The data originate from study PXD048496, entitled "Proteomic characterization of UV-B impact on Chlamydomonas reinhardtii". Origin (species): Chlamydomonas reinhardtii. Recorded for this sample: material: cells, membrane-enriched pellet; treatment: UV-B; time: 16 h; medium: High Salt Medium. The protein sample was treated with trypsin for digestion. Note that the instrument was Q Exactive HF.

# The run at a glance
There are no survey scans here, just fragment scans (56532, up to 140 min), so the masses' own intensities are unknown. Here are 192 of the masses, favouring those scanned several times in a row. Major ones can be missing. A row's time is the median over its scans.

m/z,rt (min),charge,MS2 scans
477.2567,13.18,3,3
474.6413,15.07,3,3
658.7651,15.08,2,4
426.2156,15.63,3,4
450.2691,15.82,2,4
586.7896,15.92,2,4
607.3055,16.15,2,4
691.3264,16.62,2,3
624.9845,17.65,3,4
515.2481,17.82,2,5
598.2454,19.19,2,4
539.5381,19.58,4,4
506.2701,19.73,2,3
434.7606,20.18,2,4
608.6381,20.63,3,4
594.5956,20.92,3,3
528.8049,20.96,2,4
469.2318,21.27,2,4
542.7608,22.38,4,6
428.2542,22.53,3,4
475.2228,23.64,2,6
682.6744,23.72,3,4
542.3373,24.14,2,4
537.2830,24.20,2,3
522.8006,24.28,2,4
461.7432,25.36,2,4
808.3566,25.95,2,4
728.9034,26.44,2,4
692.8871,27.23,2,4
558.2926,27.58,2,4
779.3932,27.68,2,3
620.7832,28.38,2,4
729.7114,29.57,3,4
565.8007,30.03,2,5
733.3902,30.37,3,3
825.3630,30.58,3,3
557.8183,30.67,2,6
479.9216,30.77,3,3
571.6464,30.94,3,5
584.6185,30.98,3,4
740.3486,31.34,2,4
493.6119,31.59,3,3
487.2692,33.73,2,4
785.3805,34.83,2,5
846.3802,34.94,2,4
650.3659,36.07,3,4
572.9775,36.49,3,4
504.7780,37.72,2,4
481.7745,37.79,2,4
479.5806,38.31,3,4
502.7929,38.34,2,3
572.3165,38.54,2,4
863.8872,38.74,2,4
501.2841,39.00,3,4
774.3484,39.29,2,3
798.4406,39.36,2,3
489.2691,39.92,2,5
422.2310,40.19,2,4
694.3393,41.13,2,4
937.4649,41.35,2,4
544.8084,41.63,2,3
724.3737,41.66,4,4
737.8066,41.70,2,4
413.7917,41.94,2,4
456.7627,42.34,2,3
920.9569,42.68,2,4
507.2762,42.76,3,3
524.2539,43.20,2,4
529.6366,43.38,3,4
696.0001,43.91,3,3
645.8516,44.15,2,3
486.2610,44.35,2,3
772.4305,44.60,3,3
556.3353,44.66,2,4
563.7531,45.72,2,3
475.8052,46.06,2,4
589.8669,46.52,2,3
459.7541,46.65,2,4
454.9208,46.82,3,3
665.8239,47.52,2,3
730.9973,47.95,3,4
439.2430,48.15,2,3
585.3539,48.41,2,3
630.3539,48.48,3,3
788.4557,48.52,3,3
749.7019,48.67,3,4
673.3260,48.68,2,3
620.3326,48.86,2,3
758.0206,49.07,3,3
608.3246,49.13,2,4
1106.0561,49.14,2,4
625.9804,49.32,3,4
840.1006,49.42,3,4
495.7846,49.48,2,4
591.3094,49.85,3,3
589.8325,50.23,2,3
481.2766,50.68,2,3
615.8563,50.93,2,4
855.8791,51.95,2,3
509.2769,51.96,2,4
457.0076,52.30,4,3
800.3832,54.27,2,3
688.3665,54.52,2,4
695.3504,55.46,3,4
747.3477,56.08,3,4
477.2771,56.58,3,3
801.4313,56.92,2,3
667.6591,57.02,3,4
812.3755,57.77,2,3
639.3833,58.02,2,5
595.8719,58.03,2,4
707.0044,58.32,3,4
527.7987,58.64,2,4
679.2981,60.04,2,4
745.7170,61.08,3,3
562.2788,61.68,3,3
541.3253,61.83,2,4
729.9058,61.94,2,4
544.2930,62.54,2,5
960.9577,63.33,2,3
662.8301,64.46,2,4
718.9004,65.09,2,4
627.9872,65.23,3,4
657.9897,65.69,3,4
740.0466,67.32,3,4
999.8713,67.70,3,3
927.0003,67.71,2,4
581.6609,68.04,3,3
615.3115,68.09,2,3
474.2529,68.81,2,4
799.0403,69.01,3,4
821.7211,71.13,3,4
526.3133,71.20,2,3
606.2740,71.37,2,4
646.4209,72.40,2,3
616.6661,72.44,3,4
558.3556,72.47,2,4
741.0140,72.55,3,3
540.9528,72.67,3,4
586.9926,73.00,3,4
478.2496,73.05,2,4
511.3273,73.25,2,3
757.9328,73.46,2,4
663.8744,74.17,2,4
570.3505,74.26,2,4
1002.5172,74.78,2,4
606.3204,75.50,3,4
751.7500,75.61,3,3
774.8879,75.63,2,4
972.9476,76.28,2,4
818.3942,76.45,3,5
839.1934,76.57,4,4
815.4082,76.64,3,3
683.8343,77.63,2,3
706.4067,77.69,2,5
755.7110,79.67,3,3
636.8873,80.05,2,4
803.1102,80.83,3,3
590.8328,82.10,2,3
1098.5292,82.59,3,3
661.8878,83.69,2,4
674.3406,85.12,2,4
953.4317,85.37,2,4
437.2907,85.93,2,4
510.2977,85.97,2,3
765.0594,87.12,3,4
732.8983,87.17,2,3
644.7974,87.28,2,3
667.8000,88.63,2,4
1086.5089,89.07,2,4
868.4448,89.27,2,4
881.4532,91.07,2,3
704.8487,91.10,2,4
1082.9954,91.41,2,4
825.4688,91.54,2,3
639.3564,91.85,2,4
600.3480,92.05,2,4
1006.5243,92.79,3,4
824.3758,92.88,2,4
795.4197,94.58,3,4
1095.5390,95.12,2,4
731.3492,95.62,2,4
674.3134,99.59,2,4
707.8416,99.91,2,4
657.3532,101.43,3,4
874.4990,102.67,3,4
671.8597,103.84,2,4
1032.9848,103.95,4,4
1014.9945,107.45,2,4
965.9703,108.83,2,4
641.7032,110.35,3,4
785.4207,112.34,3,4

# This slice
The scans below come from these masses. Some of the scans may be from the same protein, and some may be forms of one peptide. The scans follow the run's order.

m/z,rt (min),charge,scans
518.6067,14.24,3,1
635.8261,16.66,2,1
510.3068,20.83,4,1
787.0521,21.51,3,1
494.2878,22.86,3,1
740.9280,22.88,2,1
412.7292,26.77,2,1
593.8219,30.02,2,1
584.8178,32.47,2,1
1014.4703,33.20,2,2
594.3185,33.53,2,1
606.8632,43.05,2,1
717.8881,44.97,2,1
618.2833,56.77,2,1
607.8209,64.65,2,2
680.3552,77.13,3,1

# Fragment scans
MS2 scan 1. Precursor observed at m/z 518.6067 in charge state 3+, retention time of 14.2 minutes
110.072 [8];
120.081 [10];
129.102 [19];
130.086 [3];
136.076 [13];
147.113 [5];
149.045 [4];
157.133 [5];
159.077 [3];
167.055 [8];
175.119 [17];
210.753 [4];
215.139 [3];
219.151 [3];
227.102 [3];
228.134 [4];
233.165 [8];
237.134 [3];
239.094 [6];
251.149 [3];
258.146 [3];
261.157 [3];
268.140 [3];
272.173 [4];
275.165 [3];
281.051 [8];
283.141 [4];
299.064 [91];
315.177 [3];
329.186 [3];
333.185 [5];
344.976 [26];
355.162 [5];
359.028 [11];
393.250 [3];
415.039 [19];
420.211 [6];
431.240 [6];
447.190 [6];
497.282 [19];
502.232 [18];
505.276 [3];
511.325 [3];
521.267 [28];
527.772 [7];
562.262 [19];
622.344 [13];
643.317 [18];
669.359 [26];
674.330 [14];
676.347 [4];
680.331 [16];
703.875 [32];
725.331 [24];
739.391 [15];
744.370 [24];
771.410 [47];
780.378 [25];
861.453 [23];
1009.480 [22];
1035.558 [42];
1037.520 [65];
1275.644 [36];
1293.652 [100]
Ions assigned: 120.081 imm(F) | 136.076 imm(Y) | 175.119 y1 | 233.165 a2 | 261.157 b2 | 315.177 y3-H2O | 333.185 y3 | 521.267 y5 | 703.875 y12++ | 771.410 b6 | 1009.480 y9 | 1275.644 y11-H2O | 1293.652 y11
Proposed sequence: FIQRPEYVTSGTR
P(correct): 0.99
Alternative assignments: none in contention
Source protein: Elongation factor Tu, chloroplastic (CHLRE_03g159650v5, A0A2K3DWB3)

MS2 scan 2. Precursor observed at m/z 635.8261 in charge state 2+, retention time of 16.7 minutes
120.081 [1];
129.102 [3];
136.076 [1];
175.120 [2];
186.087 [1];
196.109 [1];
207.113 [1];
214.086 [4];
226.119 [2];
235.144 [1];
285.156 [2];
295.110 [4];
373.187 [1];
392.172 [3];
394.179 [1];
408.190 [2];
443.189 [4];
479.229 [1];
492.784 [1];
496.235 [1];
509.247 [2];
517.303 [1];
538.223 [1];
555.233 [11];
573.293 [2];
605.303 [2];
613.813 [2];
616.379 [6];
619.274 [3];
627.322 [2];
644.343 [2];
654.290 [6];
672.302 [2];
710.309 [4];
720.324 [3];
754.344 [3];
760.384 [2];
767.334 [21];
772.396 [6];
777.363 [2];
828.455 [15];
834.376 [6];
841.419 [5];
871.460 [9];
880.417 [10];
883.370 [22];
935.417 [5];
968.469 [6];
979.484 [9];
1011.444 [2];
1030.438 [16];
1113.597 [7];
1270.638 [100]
Ions assigned: 175.120 y1 | 443.189 b3 | 492.784 y9++ | 517.303 y5 | 616.379 y6 | 627.322 p-NH3++ | 754.344 b6 | 828.455 y8 | 968.469 b8 | 1113.597 y10 | 1270.638 p
Proposed sequence: [Formyl]-EERPDVTLAGR
P(correct): 0.30
Alternative assignments: none in contention
Source protein: Large ribosomal subunit protein uL4c (CHLRE_11g479500v5, Q84U22), if the peptide is right

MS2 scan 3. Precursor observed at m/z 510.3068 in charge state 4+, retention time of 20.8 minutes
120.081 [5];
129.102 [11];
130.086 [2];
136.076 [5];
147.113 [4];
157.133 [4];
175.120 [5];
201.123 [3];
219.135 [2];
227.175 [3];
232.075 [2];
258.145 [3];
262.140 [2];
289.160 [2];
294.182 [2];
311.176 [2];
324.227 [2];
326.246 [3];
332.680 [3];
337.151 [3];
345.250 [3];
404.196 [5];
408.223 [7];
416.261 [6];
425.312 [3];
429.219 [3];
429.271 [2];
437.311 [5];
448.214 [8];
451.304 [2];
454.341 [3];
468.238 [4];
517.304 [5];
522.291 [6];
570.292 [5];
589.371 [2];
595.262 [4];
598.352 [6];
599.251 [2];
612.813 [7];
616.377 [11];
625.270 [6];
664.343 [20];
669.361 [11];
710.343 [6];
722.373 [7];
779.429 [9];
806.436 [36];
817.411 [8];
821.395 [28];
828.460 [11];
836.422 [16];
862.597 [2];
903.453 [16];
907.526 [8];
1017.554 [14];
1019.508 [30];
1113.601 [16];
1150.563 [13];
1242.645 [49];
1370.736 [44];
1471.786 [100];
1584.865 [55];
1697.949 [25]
Ions assigned: 175.120 y1 | 201.123 internal VT | 227.175 internal LL | 258.145 internal KE | 324.227 b3-NH3 | 326.246 internal VLL | 416.261 y4 | 437.311 b4-NH3 | 454.341 b4 | 517.304 y5 | 612.813 y11-H2O++ | 616.377 y6 | 828.460 y8 | 1113.601 y10 | 1242.645 y11 | 1370.736 y12 | 1471.786 y13 | 1584.865 y14 | 1697.949 y15
Proposed sequence: KVLLITKEERPDVTLAGR
P(correct): 0.99
Alternative assignments: none in contention
Source protein: Large ribosomal subunit protein uL4c (CHLRE_11g479500v5, Q84U22)

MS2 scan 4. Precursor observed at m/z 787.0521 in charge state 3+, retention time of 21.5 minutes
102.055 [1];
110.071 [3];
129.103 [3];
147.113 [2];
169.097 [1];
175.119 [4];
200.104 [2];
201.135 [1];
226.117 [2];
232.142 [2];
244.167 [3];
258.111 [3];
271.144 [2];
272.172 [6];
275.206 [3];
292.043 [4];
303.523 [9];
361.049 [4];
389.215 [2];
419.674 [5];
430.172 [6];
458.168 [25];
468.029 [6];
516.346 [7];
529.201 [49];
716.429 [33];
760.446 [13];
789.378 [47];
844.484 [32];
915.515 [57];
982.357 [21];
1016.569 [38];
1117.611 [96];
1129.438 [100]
Ions assigned: 102.055 imm(E) | 110.071 imm(H) | 129.103 y1-H2O | 147.113 y1 | 169.097 internal AP | 200.104 internal AQ | 275.206 y2 | 419.674 b7-H2O++ | 430.172 a3 | 458.168 b3 | 516.346 y4 | 529.201 b4 | 716.429 y6 | 844.484 y7 | 915.515 y8 | 1016.569 y9 | 1117.611 y10 | 1129.438 b10
Proposed sequence: [Formyl]-EYHAPTEGSELTTAQAEQLKK
P(correct): 0.85
Alternative assignments: none in contention
Source protein: V-type proton ATPase subunit C (CHLRE_06g250250v5, A8HYU2)

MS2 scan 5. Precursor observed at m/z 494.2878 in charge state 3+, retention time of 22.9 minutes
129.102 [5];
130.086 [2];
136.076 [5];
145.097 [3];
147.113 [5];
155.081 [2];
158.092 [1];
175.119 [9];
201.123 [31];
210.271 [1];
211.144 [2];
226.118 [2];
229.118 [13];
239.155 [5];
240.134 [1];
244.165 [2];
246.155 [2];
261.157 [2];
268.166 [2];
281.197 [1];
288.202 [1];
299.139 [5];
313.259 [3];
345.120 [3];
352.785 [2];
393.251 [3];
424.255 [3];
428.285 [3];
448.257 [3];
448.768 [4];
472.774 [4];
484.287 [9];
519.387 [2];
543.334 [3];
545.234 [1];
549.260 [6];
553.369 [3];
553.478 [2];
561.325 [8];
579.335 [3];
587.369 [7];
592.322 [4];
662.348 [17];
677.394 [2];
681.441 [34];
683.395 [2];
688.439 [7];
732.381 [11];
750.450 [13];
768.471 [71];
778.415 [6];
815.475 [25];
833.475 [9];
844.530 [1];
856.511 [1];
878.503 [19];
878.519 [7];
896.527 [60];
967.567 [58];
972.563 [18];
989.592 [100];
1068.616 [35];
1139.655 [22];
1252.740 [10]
Ions assigned: 129.102 y1-H2O | 130.086 y1-NH3 | 147.113 y1 | 201.123 a2 | 229.118 b2 | 428.285 y4 | 448.768 y8++ | 484.287 y9++ | 561.325 y11-H2O++ | 681.441 y6 | 768.471 y7 | 878.519 y8-H2O | 896.527 y8 | 967.567 y9 | 1068.616 y10 | 1139.655 y11 | 1252.740 y12
Proposed sequence: DLLATAQSPRPALK
P(correct): 0.99
Alternative assignments: none in contention
Source protein: Uncharacterized protein (CHLRE_14g616700v5, A0A2K3CXM6)

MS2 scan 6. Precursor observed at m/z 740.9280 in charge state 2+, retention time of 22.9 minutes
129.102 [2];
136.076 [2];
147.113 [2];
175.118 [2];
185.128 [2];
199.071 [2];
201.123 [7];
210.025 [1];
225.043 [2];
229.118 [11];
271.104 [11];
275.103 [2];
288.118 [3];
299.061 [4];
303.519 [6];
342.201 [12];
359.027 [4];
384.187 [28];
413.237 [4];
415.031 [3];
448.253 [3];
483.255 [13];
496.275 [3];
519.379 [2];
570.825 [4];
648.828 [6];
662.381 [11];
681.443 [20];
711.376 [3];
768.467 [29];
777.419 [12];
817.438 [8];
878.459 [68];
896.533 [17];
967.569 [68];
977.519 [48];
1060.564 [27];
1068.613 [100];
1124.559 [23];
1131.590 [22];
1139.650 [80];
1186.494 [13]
The same neutral mass as scan 5, in a different charge state and at about the same time. The peaks in common include scan 5's b2, y1, y6, y7, y8, y9, y10 and y11.
Ions assigned: 129.102 y1-H2O | 147.113 y1 | 185.128 internal LA | 201.123 a2 | 229.118 b2 | 342.201 b3 | 384.187 internal AQSP | 413.237 b4 | 496.275 b5-H2O | 681.443 y6 | 768.467 y7 | 896.533 y8 | 967.569 y9 | 1068.613 y10 | 1139.650 y11
Proposed sequence: DLLATAQSPRPALK
P(correct): 0.99
Alternative assignments: none in contention
Source protein: Uncharacterized protein (CHLRE_14g616700v5, A0A2K3CXM6)

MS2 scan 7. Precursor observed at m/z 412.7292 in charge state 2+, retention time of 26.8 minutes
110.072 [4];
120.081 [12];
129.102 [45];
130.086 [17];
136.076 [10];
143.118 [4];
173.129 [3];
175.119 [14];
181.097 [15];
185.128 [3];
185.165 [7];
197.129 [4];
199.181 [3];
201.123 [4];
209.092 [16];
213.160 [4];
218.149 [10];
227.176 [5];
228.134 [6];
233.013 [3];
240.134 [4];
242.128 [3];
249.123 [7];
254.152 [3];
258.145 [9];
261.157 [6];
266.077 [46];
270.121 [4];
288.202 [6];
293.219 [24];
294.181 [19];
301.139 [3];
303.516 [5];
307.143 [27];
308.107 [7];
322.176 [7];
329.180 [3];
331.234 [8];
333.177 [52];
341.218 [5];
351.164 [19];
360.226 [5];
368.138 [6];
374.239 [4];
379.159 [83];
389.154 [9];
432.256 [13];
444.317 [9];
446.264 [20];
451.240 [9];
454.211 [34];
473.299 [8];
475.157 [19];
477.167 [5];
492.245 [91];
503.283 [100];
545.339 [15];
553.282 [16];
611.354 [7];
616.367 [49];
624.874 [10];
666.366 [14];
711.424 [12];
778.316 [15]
Ions assigned: 129.102 y1-H2O | 130.086 y1-NH3 | 181.097 a2 | 209.092 b2 | 228.134 internal GLG | 258.145 y2-H2O | 294.181 a3 | 322.176 b3 | 333.177 y3 | 341.218 internal LGLG | 446.264 y4 | 503.283 y5 | 616.367 y6
Proposed sequence: [Gln->pyro-Glu]-QPLGLGEK
P(correct): 0.98
Alternative assignments: none in contention
Source protein: Uncharacterized protein (CHLRE_14g616700v5, A0A2K3CXM6)

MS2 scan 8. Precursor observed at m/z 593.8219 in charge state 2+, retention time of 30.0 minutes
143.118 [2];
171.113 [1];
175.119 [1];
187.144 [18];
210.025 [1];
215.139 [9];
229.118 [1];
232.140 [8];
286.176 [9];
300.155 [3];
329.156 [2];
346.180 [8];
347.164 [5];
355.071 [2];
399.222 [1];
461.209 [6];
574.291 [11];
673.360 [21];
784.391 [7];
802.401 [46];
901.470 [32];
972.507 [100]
Ions assigned: 143.118 internal AV-CO | 171.113 internal AV | 175.119 y1 | 187.144 a2 | 215.139 b2 | 229.118 internal VE | 232.140 y2 | 286.176 b3 | 300.155 internal AVE | 329.156 y3-NH3 | 346.180 y3 | 399.222 internal AVEV | 461.209 y4 | 574.291 y5 | 673.360 y6 | 784.391 y7-H2O | 802.401 y7 | 901.470 y8 | 972.507 y9
Proposed sequence: TIAVEVLDNGR
P(correct): 0.90
Alternative assignments: none in contention
Source protein: Pherophorin-C3 protein (CHLRE_06g278162v5, Q3HTK4)

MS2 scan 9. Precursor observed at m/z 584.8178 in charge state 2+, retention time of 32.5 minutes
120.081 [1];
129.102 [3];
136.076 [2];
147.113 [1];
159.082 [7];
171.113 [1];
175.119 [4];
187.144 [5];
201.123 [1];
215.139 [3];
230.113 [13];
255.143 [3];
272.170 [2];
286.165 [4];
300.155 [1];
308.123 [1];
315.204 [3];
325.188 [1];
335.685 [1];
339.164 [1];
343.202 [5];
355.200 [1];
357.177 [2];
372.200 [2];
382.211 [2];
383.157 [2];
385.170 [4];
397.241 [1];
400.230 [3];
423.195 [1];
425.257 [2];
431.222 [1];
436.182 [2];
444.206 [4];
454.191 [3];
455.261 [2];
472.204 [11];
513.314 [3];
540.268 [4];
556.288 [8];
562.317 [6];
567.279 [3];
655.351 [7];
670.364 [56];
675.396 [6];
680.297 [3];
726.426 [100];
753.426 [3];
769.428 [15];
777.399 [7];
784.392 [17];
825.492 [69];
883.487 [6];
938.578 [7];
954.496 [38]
Compared with scan 8, the neutral mass is about 18.01 Da lighter. Shared peaks include scan 8's b2 and y1. Shifted by that mass: that scan's y5 to 556.288, y6 to 655.351, y7 to 784.392, y9 to 954.496.
Ions assigned: 175.119 y1 | 187.144 a2 | 215.139 b2 | 300.155 internal AVE | 556.288 y5 | 655.351 y6 | 784.392 y7 | 954.496 y9
Proposed sequence: TIAVEVLD[Dehydrated]NGR
P(correct): 0.85
Alternative assignments: none in contention
Source protein: Pherophorin-C3 protein (CHLRE_06g278162v5, Q3HTK4)

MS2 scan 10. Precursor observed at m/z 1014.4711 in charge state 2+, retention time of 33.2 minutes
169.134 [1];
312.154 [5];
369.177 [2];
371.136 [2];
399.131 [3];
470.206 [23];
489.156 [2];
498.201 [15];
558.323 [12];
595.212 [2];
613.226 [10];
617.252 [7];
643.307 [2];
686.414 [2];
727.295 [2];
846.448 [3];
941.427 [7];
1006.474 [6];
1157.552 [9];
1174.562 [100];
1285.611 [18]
Ions assigned: 312.154 internal PVD | 369.177 internal GPVD | 371.136 a4 | 399.131 b4 | 470.206 a5 | 489.156 internal PAC[Carbamidomethyl]C[Carbamidomethyl] | 498.201 b5 | 558.323 y5 | 595.212 b6-H2O | 613.226 b6 | 617.252 internal PAC[Carbamidomethyl]C[Carbamidomethyl]K | 643.307 y11-NH3++ | 686.414 y6 | 727.295 b13-NH3++ | 846.448 y7 | 941.427 b17++ | 1006.474 y8 | 1157.552 y10-NH3 | 1174.562 y10 | 1285.611 y11-NH3
Proposed sequence: C[Pyro-carbamidomethyl]TGPVDLQPAC[Carbamidomethyl]C[Carbamidomethyl]KPNLSK
P(correct): 0.70
Alternative assignments: none in contention
Source protein: Pherophorin-C3 protein (CHLRE_06g278162v5, Q3HTK4), if the peptide is right

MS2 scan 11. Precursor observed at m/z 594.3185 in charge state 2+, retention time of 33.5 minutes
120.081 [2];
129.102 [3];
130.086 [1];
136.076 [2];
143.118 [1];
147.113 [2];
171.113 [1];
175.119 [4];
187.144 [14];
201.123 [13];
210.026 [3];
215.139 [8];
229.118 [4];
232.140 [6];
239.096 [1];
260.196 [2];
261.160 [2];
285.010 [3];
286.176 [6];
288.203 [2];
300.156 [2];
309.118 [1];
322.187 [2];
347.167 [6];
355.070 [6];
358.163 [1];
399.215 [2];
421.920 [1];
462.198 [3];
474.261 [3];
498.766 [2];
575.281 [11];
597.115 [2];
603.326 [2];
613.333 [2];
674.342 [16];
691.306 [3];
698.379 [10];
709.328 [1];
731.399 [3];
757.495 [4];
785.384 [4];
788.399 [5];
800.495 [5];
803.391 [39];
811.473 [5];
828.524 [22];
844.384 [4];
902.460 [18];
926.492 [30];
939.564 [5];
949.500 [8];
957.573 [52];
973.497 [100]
Against scan 8, this peptide measures about 0.99 Da heavier. Shared peaks include that scan's b2, b3, y1 and y2. Moved by the same mass: scan 8's y3 to 347.167, y4 to 462.198, y5 to 575.281, y6 to 674.342, y7 to 803.391.
Ions assigned: 143.118 internal AV-CO | 171.113 internal AV | 175.119 y1 | 187.144 a2 | 201.123 internal VE-CO | 215.139 b2 | 229.118 internal VE | 232.140 y2 | 286.176 b3 | 300.156 internal AVE | 347.167 y3 | 462.198 y4 | 575.281 y5 | 674.342 y6 | 785.384 y7-H2O | 803.391 y7 | 902.460 y8 | 973.497 y9
Proposed sequence: TIAVEVLDN[Deamidated]GR
P(correct): 0.99
Alternative assignments: none in contention
Source protein: Pherophorin-C3 protein (CHLRE_06g278162v5, Q3HTK4)

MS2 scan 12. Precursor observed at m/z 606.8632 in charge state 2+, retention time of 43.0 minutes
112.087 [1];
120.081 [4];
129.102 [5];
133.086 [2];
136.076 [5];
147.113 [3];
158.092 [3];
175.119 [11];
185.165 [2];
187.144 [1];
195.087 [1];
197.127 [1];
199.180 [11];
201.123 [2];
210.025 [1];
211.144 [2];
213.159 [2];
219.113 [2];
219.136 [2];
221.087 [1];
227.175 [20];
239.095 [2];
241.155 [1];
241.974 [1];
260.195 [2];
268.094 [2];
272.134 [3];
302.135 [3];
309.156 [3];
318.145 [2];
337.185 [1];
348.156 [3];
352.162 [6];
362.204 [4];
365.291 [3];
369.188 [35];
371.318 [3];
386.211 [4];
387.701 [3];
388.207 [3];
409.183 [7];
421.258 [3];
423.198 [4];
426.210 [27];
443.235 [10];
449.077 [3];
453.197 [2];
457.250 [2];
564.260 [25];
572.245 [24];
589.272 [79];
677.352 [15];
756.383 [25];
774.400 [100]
Ions assigned: 129.102 y1-H2O | 147.113 y1 | 185.165 internal IV-CO | 199.180 a2 | 201.123 internal IS | 211.144 internal LP | 213.159 internal IV | 227.175 b2 | 362.204 y3 | 387.701 y7++ | 564.260 y5 | 677.352 y6 | 756.383 y7-H2O | 774.400 y7
Proposed sequence: IIVLPISDNTK
P(correct): 0.99
Alternative assignments: none in contention
Source protein: Mitogen-activated protein kinase (CHLRE_13g607300v5, A0A2K3D1L5)

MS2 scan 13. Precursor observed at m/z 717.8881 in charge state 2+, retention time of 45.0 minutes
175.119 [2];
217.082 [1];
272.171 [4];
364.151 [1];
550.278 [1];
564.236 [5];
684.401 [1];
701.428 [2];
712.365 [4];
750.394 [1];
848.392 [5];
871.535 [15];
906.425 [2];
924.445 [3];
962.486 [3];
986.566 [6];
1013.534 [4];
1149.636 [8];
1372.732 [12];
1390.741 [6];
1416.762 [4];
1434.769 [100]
Ions assigned: 175.119 y1 | 564.236 b4 | 684.401 y6-NH3 | 701.428 y6 | 848.392 b7 | 871.535 y8 | 986.566 y9 | 1149.636 y10 | 1434.769 p
Proposed sequence: [Formyl]-TRYDGINLVTVR
P(correct): 0.85
Alternative assignments: none in contention
Source protein: Isopropylmalate dehydrogenase-like domain-containing protein (CHLRE_02g143250v5, A0A2K3E3Z0)

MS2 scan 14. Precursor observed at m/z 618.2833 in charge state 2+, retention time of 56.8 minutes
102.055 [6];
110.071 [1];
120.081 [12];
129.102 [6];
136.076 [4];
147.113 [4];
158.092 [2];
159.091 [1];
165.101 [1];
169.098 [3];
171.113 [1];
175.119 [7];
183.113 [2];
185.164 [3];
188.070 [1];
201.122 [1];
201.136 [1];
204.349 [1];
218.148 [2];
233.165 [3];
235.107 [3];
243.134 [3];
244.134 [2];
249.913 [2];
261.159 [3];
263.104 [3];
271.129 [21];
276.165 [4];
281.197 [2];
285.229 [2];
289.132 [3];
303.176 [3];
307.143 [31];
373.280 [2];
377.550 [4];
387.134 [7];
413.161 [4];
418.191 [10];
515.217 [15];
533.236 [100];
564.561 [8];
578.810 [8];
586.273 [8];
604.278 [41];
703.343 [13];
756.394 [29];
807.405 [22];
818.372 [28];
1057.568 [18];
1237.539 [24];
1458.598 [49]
Ions assigned: 102.055 imm(E) | 120.081 imm(F) | 129.102 y1-H2O | 147.113 y1 | 169.098 internal AP | 171.113 internal VA | 235.107 internal FD-CO | 243.134 a2 | 263.104 internal FD | 271.129 b2 | 289.132 y2-H2O | 307.143 y2 | 387.134 internal PEC[Carbamidomethyl] | 418.191 b3 | 515.217 b4-H2O | 533.236 y4 | 586.273 y5-H2O | 604.278 y5 | 703.343 b6 | 818.372 y7
Proposed sequence: [Formyl]-LEFDVAPEC[Carbamidomethyl]K
P(correct): 0.90
Alternative assignments: none in contention
Source protein: Pherophorin-C3 protein (CHLRE_06g278162v5, Q3HTK4)

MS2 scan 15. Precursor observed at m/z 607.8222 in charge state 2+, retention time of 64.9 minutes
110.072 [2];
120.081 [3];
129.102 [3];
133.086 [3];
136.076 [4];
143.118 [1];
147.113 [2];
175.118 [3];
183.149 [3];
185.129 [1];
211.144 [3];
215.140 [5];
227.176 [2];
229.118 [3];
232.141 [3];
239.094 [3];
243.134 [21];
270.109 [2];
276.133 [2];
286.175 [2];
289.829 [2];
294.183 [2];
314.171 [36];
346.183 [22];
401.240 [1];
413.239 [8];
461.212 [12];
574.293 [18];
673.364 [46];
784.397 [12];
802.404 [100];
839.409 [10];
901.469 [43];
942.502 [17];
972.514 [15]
Against scan 8, this peptide measures about 28.00 Da heavier. Recurring here: scan 8's y2, y3, y4, y5, y6, y7, y8 and y9. Moved by the same mass: scan 8's b2 to 243.134, b3 to 314.171.
Ions assigned: 175.118 y1 | 185.129 internal IA | 215.140 a2 | 229.118 internal VE | 232.141 y2 | 243.134 b2 | 286.175 a3 | 314.171 b3 | 346.183 y3 | 413.239 b4 | 461.212 y4 | 574.293 y5 | 673.364 y6 | 784.397 y7-H2O | 802.404 y7 | 901.469 y8 | 972.514 y9
Proposed sequence: [Formyl]-TIAVEVLDNGR
P(correct): 0.90
Alternative assignments: none in contention
Source protein: Pherophorin-C3 protein (CHLRE_06g278162v5, Q3HTK4)

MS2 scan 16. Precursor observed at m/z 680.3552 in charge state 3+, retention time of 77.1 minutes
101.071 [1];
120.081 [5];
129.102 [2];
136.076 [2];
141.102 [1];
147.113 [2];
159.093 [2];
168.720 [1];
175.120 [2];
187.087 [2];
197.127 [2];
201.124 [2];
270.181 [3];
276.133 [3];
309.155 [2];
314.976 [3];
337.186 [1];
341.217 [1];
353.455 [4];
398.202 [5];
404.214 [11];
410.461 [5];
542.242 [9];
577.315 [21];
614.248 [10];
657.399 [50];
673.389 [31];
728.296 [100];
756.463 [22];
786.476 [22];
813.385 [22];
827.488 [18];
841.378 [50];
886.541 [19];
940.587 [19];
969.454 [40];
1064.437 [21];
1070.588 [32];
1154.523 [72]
Ions assigned: 101.071 imm(Q) | 129.102 y1-H2O | 147.113 y1 | 270.181 internal VLG | 341.217 internal AVLG | 404.214 y4 | 542.242 b9++ | 614.248 b5 | 673.389 y7 | 728.296 b6 | 786.476 y8 | 813.385 a7 | 841.378 b7 | 969.454 b8 | 1154.523 b10
Proposed sequence: [Formyl]-RQEGDNIQNAVLGVIAEGK
P(correct): 0.85
Alternative assignments: none in contention
Source protein: Isopropylmalate dehydrogenase-like domain-containing protein (CHLRE_02g143250v5, A0A2K3E3Z0)

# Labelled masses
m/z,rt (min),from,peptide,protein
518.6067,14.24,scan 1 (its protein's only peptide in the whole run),FIQRPEYVTSGTR,"Elongation factor Tu, chloroplastic (A0A2K3DWB3) (rests on one peptide)"
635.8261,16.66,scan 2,[Formyl]-EERPDVTLAGR (only a guess),"Large ribosomal subunit protein uL4c (Q84U22), if the peptide is right"
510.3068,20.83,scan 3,KVLLITKEERPDVTLAGR,Large ribosomal subunit protein uL4c (Q84U22)
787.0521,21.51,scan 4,[Formyl]-EYHAPTEGSELTTAQAEQLKK,V-type proton ATPase subunit C (A8HYU2)
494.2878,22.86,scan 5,DLLATAQSPRPALK,Uncharacterized protein (A0A2K3CXM6)
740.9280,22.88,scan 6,DLLATAQSPRPALK,Uncharacterized protein (A0A2K3CXM6)
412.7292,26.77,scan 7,[Gln->pyro-Glu]-QPLGLGEK,Uncharacterized protein (A0A2K3CXM6)
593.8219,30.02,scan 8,TIAVEVLDNGR,Pherophorin-C3 protein (Q3HTK4)
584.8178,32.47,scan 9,TIAVEVLD[Dehydrated]NGR,Pherophorin-C3 protein (Q3HTK4)
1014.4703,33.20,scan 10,C[Pyro-carbamidomethyl]TGPVDLQPAC[Carbamidomethyl]C[Carbamidomethyl]KPNLSK (uncertain),"Pherophorin-C3 protein (Q3HTK4), if the peptide is right"
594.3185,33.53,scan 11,TIAVEVLDN[Deamidated]GR,Pherophorin-C3 protein (Q3HTK4)
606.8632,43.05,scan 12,IIVLPISDNTK,Mitogen-activated protein kinase (A0A2K3D1L5)
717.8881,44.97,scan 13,[Formyl]-TRYDGINLVTVR,Isopropylmalate dehydrogenase-like domain-containing protein (A0A2K3E3Z0)
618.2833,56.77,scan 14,[Formyl]-LEFDVAPEC[Carbamidomethyl]K,Pherophorin-C3 protein (Q3HTK4)
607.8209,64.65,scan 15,[Formyl]-TIAVEVLDNGR,Pherophorin-C3 protein (Q3HTK4)
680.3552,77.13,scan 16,[Formyl]-RQEGDNIQNAVLGVIAEGK,Isopropylmalate dehydrogenase-like domain-containing protein (A0A2K3E3Z0)

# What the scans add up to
- Scans 5, 6 and 7: 2 peptides of Uncharacterized protein (CHLRE_14g616700v5, A0A2K3CXM6). These scans cover residues 70-83 and 230-237 of its 964 residues.
- Scans 8, 9, 11, 14 and 15: 2 peptides of Pherophorin-C3 protein (CHLRE_06g278162v5, Q3HTK4). These scans cover residues 101-110 and 127-137 of its 443 residues. Scan 10 may belong here too.
- Scans 13 and 16: 2 peptides of Isopropylmalate dehydrogenase-like domain-containing protein (CHLRE_02g143250v5, A0A2K3E3Z0). These scans cover residues 113-124 and 299-317 of its 341 residues.